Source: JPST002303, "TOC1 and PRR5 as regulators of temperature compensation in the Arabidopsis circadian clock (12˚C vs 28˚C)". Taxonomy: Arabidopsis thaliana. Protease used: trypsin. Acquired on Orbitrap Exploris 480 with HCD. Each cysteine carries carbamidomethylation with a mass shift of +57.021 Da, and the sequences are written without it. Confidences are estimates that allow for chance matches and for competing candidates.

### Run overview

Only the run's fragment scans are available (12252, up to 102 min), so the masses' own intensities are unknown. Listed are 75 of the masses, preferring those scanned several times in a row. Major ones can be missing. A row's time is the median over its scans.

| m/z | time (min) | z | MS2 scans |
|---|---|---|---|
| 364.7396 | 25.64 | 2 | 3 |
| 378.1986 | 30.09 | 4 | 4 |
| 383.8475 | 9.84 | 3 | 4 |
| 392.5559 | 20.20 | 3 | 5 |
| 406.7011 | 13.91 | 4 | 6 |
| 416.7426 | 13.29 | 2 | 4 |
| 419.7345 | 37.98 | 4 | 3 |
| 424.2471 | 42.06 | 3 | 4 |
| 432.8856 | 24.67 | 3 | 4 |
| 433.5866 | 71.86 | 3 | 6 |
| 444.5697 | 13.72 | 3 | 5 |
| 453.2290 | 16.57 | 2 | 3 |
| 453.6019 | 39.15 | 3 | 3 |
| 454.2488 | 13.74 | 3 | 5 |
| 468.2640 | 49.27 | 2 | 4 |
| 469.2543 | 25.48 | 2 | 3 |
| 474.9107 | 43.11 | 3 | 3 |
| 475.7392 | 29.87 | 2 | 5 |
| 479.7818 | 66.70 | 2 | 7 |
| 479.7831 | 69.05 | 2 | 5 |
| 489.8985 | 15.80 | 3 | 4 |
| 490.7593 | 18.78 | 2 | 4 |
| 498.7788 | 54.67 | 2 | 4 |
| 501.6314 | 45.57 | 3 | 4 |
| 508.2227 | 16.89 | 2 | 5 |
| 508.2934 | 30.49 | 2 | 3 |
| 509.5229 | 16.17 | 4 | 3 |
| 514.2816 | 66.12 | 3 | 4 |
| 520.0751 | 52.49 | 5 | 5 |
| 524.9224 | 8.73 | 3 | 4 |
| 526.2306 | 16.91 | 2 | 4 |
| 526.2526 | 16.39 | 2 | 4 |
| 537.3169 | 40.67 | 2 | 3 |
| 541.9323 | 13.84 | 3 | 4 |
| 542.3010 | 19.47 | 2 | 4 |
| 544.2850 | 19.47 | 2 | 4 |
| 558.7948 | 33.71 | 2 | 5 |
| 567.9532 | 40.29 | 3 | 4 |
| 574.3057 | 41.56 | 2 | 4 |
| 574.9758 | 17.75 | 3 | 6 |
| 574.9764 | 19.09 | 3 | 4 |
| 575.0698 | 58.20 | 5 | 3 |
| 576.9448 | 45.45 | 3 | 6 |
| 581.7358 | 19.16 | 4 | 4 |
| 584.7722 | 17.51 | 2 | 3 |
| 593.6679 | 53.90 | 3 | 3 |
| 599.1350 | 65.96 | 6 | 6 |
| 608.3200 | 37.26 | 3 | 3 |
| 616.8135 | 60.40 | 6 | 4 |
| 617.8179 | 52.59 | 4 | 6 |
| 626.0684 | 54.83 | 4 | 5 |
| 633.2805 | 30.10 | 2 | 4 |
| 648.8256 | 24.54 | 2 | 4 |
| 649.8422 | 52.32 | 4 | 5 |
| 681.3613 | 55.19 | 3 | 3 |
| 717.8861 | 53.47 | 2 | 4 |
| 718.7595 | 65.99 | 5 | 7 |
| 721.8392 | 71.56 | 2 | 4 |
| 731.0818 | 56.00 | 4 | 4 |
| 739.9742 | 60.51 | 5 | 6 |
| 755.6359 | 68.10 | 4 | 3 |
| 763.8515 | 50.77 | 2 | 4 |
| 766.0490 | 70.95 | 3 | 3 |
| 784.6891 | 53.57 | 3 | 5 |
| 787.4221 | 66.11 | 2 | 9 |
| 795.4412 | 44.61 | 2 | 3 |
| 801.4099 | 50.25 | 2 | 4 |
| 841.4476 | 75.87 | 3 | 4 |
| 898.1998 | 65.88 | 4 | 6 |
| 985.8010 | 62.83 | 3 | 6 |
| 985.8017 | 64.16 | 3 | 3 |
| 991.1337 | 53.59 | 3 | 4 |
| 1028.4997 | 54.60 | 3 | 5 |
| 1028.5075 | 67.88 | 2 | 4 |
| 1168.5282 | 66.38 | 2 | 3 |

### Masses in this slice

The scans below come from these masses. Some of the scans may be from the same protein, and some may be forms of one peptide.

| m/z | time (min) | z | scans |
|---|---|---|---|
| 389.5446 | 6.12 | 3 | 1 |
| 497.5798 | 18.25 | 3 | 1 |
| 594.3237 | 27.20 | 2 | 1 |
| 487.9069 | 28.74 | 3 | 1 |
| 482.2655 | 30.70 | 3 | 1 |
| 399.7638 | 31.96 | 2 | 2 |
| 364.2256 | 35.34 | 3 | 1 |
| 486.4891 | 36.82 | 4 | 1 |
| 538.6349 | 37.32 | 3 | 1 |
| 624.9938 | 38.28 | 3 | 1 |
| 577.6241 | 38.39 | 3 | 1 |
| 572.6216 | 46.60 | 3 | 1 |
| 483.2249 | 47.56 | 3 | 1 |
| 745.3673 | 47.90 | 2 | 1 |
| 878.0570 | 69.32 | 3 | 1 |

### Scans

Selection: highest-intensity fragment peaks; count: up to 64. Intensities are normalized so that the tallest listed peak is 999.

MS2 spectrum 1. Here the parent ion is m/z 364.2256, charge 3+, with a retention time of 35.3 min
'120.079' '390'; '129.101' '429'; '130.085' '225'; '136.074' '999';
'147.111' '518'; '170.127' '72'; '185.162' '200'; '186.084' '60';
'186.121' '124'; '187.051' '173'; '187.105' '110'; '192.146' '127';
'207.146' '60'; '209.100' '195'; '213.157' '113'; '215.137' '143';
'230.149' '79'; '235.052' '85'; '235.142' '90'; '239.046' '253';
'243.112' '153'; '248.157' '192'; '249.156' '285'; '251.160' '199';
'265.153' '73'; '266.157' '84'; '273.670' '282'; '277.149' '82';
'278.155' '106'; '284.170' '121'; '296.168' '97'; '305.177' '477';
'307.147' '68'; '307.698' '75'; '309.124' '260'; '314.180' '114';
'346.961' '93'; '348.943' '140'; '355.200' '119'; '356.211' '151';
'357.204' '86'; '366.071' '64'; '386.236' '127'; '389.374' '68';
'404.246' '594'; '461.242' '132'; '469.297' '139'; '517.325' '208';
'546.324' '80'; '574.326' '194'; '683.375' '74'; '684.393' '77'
Proposed peptides:
#1 GKQFLIVGTK 99%
Source protein: Small ribosomal subunit protein uS2c (rps2, P56797)
Ion assignments: y1 = 147.111; y2 = 248.157; y3 = 305.177; y4 = 404.246; y5 = 517.325; b2 = 186.121; b3 = 314.180; b4 = 461.242; b5 = 574.326; y1-H2O = 129.101; y1-NH3 = 130.085; y2-H2O = 230.149; y4-H2O = 386.236; b3-H2O = 296.168; Imm-F = 120.079

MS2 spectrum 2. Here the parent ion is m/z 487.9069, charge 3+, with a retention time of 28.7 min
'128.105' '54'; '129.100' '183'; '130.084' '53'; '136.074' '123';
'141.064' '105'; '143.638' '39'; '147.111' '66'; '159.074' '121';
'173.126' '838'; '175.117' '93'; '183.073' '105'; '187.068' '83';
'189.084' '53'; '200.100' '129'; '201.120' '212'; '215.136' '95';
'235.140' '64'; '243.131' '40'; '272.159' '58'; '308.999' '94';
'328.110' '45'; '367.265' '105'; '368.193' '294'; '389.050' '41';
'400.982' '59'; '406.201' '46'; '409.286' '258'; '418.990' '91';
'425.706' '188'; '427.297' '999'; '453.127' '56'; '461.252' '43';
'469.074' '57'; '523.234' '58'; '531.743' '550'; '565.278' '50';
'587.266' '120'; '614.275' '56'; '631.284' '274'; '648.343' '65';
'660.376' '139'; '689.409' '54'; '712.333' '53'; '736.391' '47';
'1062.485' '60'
Proposed peptides:
#1 SIAQPDDAGERFR 99%
Source protein: Inner membrane protein ALBINO3, chloroplastic (ALB3, Q8LBP4)
Ion assignments: y1 = 175.117; y6++ = 368.193; y7++ = 425.706; y9 = 1062.485; y9++ = 531.743; y11++ = 631.284; b2 = 201.120; b3 = 272.159; y3-NH3 = 461.252; y9-NH3++ = 523.234; y10-NH3++ = 587.266; a2 = 173.126; internal-PDD = 328.110

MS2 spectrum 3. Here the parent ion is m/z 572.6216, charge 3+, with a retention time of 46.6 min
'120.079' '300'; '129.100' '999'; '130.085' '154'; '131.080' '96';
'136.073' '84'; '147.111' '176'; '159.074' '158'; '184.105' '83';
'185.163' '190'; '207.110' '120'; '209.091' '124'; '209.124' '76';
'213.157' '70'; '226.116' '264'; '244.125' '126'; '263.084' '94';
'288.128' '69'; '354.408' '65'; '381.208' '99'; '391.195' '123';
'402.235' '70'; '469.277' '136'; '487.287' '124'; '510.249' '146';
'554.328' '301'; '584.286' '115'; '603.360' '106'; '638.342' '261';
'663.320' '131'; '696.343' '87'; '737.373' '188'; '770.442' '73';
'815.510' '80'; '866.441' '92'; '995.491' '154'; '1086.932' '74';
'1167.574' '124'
Proposed peptides:
#1 DKFSAATEEVKESFK 99%
Source protein: Mitochondrial import inner membrane translocase subunit TIM44-2 (TIM44-2, Q5XF06)
Ion assignments: y1 = 147.111; y3 = 381.208; y4 = 510.249; y5 = 638.342; y8 = 995.491; y10 = 1167.574; y10++ = 584.286; y12++ = 663.320; b2 = 244.125; b3 = 391.195; y1-H2O = 129.100; y1-NH3 = 130.085; b2-H2O = 226.116; Imm-F = 120.079

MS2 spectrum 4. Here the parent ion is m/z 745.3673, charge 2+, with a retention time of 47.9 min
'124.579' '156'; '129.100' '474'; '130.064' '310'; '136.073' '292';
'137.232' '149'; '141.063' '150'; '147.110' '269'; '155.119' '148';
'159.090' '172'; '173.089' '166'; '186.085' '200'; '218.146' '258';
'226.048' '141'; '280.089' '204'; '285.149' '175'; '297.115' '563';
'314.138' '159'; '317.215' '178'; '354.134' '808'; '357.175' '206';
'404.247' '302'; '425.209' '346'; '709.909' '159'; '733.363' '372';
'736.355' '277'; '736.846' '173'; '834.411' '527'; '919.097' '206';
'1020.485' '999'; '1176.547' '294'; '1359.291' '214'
Proposed peptides:
#1 QGQGVWTEAESVAK 99%
Source protein: Mitochondrial import inner membrane translocase subunit TIM44-2 (TIM44-2, Q5XF06)
Ion assignments: y1 = 147.110; y2 = 218.146; y3 = 317.215; y4 = 404.247; y7 = 733.363; y8 = 834.411; y9 = 1020.485; b2 = 186.085; b3 = 314.138; y1-H2O = 129.100; b3-NH3 = 297.115; b4-NH3 = 354.134; p-H2O++ = 736.355; p-NH3++ = 736.846; internal-QGV = 285.149; Imm-W = 159.090

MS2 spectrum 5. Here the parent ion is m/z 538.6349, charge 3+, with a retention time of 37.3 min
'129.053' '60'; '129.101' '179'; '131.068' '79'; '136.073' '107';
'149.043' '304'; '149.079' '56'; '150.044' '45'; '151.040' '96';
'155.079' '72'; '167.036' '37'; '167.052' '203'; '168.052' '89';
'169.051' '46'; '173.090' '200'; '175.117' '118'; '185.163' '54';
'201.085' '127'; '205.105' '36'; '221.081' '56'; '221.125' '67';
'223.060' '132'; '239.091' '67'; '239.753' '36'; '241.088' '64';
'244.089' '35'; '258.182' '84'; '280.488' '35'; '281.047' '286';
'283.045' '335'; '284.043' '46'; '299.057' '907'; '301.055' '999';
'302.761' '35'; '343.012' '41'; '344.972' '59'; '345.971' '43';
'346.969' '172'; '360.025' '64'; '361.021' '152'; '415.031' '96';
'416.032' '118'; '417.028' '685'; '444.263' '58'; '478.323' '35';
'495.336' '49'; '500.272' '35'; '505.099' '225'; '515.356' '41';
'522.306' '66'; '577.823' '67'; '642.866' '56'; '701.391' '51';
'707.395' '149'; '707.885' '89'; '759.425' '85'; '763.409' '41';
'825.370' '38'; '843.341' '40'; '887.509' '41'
Proposed peptides:
#1 AEELQGVKEDLKVR 90%
Source protein: Mitochondrial import inner membrane translocase subunit TIM44-2 (TIM44-2, Q5XF06)
Ion assignments: y1 = 175.117; y4 = 515.356; y4++ = 258.182; y6 = 759.425; y7 = 887.509; y7++ = 444.263; y9++ = 522.306; y12++ = 707.395; b2 = 201.085; y10-NH3++ = 577.823; y13-NH3++ = 763.409; a2 = 173.090

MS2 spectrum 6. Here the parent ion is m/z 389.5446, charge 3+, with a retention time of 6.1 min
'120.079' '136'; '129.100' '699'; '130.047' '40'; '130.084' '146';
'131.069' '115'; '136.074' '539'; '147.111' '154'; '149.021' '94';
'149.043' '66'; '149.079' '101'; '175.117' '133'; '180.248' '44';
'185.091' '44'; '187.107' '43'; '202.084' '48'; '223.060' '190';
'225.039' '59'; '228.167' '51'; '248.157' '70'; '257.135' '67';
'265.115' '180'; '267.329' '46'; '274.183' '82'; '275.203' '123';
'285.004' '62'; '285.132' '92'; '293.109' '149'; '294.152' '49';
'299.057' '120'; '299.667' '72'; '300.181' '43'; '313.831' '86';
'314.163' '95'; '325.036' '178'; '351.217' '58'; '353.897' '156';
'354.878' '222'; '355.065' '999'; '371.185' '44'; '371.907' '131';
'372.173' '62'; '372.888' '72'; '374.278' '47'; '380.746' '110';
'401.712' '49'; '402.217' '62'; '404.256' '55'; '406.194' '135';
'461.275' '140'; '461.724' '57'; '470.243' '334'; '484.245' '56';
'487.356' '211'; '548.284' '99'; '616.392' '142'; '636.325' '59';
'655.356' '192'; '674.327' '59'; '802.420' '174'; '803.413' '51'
Proposed peptides:
#1 AGVHFGHGTRK 99%
Source protein: Small ribosomal subunit protein uS2c (rps2, P56797)
Ion assignments: y1 = 147.111; y3 = 404.256; y4 = 461.275; y5++ = 299.667; y6 = 655.356; y7 = 802.420; y7++ = 401.712; y8++ = 470.243; y8+++ = 313.831; y10++ = 548.284; y1-H2O = 129.100; y1-NH3 = 130.084; y8-NH3++ = 461.724; Imm-F = 120.079; y8+++ M+1 = 314.163

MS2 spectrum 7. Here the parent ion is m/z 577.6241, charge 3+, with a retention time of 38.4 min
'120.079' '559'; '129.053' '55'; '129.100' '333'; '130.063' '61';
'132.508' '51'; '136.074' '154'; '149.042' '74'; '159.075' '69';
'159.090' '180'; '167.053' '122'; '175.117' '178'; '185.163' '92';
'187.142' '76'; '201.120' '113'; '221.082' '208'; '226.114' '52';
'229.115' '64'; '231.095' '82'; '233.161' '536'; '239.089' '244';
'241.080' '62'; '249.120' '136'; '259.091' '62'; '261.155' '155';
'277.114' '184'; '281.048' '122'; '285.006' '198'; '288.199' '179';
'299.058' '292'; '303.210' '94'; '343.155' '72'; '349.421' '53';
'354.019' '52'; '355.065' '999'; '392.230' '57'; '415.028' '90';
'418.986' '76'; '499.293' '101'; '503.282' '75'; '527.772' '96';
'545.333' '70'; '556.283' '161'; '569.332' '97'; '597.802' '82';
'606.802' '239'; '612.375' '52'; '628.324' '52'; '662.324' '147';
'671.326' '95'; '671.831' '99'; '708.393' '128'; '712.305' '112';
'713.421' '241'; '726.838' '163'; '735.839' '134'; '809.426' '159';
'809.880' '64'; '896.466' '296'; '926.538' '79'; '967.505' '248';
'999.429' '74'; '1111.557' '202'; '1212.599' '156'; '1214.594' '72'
Proposed peptides:
#1 IFEETGSASTYKEIR 99%
Source protein: Mitochondrial import inner membrane translocase subunit TIM44-2 (TIM44-2, Q5XF06)
Ion assignments: y1 = 175.117; y2 = 288.199; y4 = 545.333; y5 = 708.393; y7 = 896.466; y8 = 967.505; y9++ = 527.772; y10 = 1111.557; y10++ = 556.283; y11 = 1212.599; y11++ = 606.802; y12++ = 671.326; y13++ = 735.839; b2 = 261.155; y11-H2O++ = 597.802; y12-H2O++ = 662.324; y13-H2O++ = 726.838; a2 = 233.161; Imm-F = 120.079; Imm-Y = 136.074; y12++ M+1 = 671.831
Another precursor seems to contribute: VENVTLGPAVR, 2+, precursor 577.83. Ions: b2 = 229.115; b3 = 343.155; y5 = 499.293; y6 = 612.375; y7 = 713.421

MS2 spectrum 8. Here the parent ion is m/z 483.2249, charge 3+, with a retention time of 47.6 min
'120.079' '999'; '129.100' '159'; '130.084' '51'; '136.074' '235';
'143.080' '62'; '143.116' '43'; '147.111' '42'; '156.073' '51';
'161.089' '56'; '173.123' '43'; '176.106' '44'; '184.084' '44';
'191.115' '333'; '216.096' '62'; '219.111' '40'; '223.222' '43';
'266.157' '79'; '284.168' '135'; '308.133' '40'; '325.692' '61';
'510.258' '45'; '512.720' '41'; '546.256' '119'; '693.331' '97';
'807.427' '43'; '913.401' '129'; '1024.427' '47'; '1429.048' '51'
Proposed peptides:
#1 AFTSQGYFFDHK 90%
Source protein: Mitochondrial import inner membrane translocase subunit TIM44-2 (TIM44-2, Q5XF06)
Ion assignments: y1 = 147.111; y2 = 284.168; y4 = 546.256; y5 = 693.331; y7 = 913.401; b2 = 219.111; y1-H2O = 129.100; y1-NH3 = 130.084; y2-H2O = 266.157; y8-NH3 = 1024.427; y8-NH3++ = 512.720; a2 = 191.115; internal-SQ = 216.096; Imm-F = 120.079; Imm-Y = 136.074

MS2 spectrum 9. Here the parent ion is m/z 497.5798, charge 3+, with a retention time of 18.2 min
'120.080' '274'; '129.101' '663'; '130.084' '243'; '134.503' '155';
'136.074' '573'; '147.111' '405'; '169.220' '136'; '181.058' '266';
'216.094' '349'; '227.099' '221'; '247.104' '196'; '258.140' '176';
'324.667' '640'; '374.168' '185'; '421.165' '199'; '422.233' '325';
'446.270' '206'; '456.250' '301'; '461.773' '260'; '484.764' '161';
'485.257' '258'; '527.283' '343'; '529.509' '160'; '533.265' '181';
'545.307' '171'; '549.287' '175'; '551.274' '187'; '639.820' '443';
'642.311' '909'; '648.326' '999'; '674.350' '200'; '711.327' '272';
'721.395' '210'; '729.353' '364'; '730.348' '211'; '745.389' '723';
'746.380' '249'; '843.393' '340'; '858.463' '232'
Proposed peptides:
#1 IRGEADSNPEFQK 99%
Source protein: Mitochondrial import inner membrane translocase subunit TIM44-2 (TIM44-2, Q5XF06)
Ion assignments: y1 = 147.111; y3 = 422.233; y4 = 551.274; y5 = 648.326; y5++ = 324.667; b4 = 456.250; b5 = 527.283; b6 = 642.311; y1-H2O = 129.101; y1-NH3 = 130.084; y2-NH3 = 258.140; y4-H2O = 533.265; b7-H2O = 711.327; internal-PE = 227.099; internal-PEF = 374.168; Imm-F = 120.080

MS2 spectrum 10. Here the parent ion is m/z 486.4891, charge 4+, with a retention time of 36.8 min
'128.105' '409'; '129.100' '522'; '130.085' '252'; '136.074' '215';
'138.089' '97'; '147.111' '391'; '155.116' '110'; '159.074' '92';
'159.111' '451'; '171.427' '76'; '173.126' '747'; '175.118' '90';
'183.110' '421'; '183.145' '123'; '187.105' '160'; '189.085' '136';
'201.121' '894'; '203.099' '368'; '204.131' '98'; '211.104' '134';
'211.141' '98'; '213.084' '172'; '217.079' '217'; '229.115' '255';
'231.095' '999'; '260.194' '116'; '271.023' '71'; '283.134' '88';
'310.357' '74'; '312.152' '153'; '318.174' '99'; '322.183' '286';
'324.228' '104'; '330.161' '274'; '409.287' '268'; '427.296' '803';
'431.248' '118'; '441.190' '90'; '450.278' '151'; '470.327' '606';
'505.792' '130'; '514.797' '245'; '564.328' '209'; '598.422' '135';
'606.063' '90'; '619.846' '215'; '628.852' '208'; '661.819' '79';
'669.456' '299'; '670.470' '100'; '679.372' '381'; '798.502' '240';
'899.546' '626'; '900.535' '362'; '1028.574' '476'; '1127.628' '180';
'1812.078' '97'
Proposed peptides: no peptide assigned

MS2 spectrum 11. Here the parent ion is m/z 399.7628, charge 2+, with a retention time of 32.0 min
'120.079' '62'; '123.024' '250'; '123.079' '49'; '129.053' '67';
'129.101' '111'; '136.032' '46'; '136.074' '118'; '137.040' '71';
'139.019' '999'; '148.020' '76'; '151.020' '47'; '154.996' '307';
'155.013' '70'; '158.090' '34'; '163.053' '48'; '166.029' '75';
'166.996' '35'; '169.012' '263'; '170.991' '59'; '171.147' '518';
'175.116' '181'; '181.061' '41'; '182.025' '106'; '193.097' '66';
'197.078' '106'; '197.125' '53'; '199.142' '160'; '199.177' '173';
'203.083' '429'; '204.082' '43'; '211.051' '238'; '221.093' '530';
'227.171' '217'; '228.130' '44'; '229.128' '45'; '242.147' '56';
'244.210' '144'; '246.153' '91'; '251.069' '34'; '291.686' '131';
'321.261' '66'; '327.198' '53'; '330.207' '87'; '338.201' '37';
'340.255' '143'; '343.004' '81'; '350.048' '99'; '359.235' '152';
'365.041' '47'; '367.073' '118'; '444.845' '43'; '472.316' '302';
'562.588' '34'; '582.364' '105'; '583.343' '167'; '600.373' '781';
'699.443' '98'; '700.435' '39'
Proposed peptides:
#1 VVQILAR 99%
Source protein: Chaperone protein ClpC2, chloroplastic (CLPC2, Q9SXJ7)
Ion assignments: y1 = 175.116; y2 = 246.153; y3 = 359.235; y4 = 472.316; y5 = 600.373; y6 = 699.443; b2 = 199.142; b3 = 327.198; y1-NH3 = 158.090; y2-NH3 = 229.128; y5-NH3 = 583.343; a2 = 171.147

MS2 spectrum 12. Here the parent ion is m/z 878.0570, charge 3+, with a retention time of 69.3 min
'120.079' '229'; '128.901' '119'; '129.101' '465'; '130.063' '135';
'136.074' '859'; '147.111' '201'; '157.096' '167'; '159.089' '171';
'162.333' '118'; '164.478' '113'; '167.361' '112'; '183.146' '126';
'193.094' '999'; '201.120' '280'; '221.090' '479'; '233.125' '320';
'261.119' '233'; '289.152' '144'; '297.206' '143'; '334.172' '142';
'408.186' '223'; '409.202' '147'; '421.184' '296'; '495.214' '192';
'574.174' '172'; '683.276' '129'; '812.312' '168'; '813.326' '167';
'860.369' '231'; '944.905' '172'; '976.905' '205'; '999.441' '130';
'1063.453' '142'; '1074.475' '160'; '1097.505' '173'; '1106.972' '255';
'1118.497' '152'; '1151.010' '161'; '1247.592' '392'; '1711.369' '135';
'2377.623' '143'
Proposed peptides:
#1 GYISPYFVTDSEKM[Oxidation]SVEFDNCK 90%
Source protein: Chaperonin 60 subunit beta 1, chloroplastic (CPN60B1, P21240)
Ion assignments: y1 = 147.111; y3 = 421.184; y5 = 683.276; y6 = 812.312; b2 = 221.090; b3 = 334.172; y1-H2O = 129.101; a2 = 193.094; internal-PYF = 408.186; internal-SPYF = 495.214; Imm-F = 120.079; Imm-Y = 136.074

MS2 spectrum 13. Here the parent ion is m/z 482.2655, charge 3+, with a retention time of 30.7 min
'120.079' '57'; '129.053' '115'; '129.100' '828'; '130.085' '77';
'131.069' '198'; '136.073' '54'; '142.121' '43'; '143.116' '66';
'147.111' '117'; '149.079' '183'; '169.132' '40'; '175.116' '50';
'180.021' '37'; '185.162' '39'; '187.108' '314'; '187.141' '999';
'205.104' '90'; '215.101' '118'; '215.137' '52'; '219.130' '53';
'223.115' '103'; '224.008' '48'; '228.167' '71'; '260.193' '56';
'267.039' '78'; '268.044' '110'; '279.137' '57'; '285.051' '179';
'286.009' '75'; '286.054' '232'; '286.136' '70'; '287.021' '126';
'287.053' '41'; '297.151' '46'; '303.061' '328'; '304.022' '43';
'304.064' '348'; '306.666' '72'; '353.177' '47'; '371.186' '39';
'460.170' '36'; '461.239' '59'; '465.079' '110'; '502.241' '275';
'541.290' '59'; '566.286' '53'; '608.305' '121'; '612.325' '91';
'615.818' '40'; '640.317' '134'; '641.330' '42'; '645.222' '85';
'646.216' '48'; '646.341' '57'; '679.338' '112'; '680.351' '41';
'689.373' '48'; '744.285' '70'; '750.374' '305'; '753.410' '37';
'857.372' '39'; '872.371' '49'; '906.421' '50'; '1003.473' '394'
Proposed peptides:
#1 TIVKPGCSQDVLK 99%
Source protein: Pyrophosphate--fructose 6-phosphate 1-phosphotransferase subunit alpha 1 (PFP-ALPHA1, Q9SYP2) (or a close relative)
Ion assignments: y1 = 147.111; y2 = 260.193; y6 = 689.373; y8 = 906.421; y9 = 1003.473; y9++ = 502.241; y10++ = 566.286; y11++ = 615.818; b2 = 215.137; y1-H2O = 129.100; y1-NH3 = 130.085; a2 = 187.141; internal-PGCSQD = 645.222

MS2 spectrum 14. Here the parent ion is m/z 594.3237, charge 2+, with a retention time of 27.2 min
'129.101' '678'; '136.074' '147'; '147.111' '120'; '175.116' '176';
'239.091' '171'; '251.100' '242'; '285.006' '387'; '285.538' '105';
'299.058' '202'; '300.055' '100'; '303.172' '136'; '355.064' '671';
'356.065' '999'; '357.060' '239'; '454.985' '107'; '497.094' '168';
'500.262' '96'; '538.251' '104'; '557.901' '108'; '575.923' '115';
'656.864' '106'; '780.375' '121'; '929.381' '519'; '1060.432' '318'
Proposed peptides: unknown

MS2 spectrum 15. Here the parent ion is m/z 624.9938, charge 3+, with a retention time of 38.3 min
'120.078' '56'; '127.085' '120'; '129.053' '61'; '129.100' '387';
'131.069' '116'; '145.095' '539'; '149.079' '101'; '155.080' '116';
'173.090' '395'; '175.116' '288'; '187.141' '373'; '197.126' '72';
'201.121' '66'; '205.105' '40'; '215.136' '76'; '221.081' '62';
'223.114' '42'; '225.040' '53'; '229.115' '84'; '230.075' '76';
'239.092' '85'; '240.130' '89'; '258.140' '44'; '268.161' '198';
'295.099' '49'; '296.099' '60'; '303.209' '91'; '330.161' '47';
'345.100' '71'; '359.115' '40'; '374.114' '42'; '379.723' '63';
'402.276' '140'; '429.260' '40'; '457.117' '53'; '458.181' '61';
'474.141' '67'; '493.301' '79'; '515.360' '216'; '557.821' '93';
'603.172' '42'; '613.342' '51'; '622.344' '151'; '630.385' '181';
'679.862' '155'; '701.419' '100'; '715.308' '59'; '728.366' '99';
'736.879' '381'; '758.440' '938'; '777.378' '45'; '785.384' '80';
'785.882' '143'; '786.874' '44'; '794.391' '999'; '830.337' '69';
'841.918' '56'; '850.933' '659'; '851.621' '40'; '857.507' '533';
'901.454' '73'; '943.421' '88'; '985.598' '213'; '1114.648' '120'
Proposed peptides:
#1 ATLDNDEEKVGADIVKR 99%
Source protein: Chaperonin 60 subunit beta 1, chloroplastic (CPN60B1, P21240)
Ion assignments: y1 = 175.116; y2 = 303.209; y3 = 402.276; y4 = 515.360; y5 = 630.385; y6 = 701.419; y7 = 758.440; y7++ = 379.723; y8 = 857.507; y8++ = 429.260; y9 = 985.598; y9++ = 493.301; y10 = 1114.648; y10++ = 557.821; y11++ = 622.344; y12++ = 679.862; y13++ = 736.879; y14++ = 794.391; y15++ = 850.933; y16++ = 901.454; b2 = 173.090; y11-H2O++ = 613.342; y13-NH3++ = 728.366; y14-H2O++ = 785.384; y15-H2O++ = 841.918; b2-H2O = 155.080; b3-H2O = 268.161; a2 = 145.095; internal-TL-CO = 187.141; internal-TL-H2O = 197.126; internal-LD-CO = 201.121; internal-TL = 215.136; internal-LD = 229.115; internal-DN = 230.075; internal-EK-H2O = 240.130; internal-EK = 258.140; internal-TLD = 330.161; internal-DND = 345.100; internal-NDE = 359.115; internal-DEE = 374.114; internal-LDND = 458.181; internal-DNDE = 474.141; y14-H2O++ M+1 = 785.882

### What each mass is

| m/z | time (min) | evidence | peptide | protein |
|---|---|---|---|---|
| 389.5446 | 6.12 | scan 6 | AGVHFGHGTRK | rps2 |
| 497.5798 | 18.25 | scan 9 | IRGEADSNPEFQK | TIM44-2 |
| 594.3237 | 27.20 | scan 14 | unlabelled | - |
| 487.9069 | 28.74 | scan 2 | SIAQPDDAGERFR | ALB3 |
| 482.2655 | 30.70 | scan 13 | TIVKPGCSQDVLK | PFP-ALPHA1 (or a close relative) |
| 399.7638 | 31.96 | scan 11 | VVQILAR | CLPC2 |
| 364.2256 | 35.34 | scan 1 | GKQFLIVGTK | rps2 |
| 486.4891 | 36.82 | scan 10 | unlabelled | - |
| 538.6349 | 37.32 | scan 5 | AEELQGVKEDLKVR | TIM44-2 |
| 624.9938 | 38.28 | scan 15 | ATLDNDEEKVGADIVKR | CPN60B1 |
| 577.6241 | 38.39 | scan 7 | IFEETGSASTYKEIR | TIM44-2 |
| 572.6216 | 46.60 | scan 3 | DKFSAATEEVKESFK | TIM44-2 |
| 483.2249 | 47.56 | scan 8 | AFTSQGYFFDHK | TIM44-2 |
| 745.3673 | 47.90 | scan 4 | QGQGVWTEAESVAK | TIM44-2 |
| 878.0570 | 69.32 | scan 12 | GYISPYFVTDSEKM[Oxidation]SVEFDNCK | CPN60B1 |

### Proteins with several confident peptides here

- Scans 1 and 6: 2 peptides of Small ribosomal subunit protein uS2c (rps2, P56797). These scans cover residues 16-26 and 68-77 of its 236 residues.
- Scans 3, 4, 5, 7, 8 and 9: 6 peptides of Mitochondrial import inner membrane translocase subunit TIM44-2 (TIM44-2, Q5XF06). These scans cover residues 55-67, 76-89, 100-113, 121-135, 304-318 and 370-381 of its 469 residues.
- Scans 12 and 15: 2 peptides of Chaperonin 60 subunit beta 1, chloroplastic (CPN60B1, P21240). These scans cover residues 252-273 and 485-501 of its 600 residues.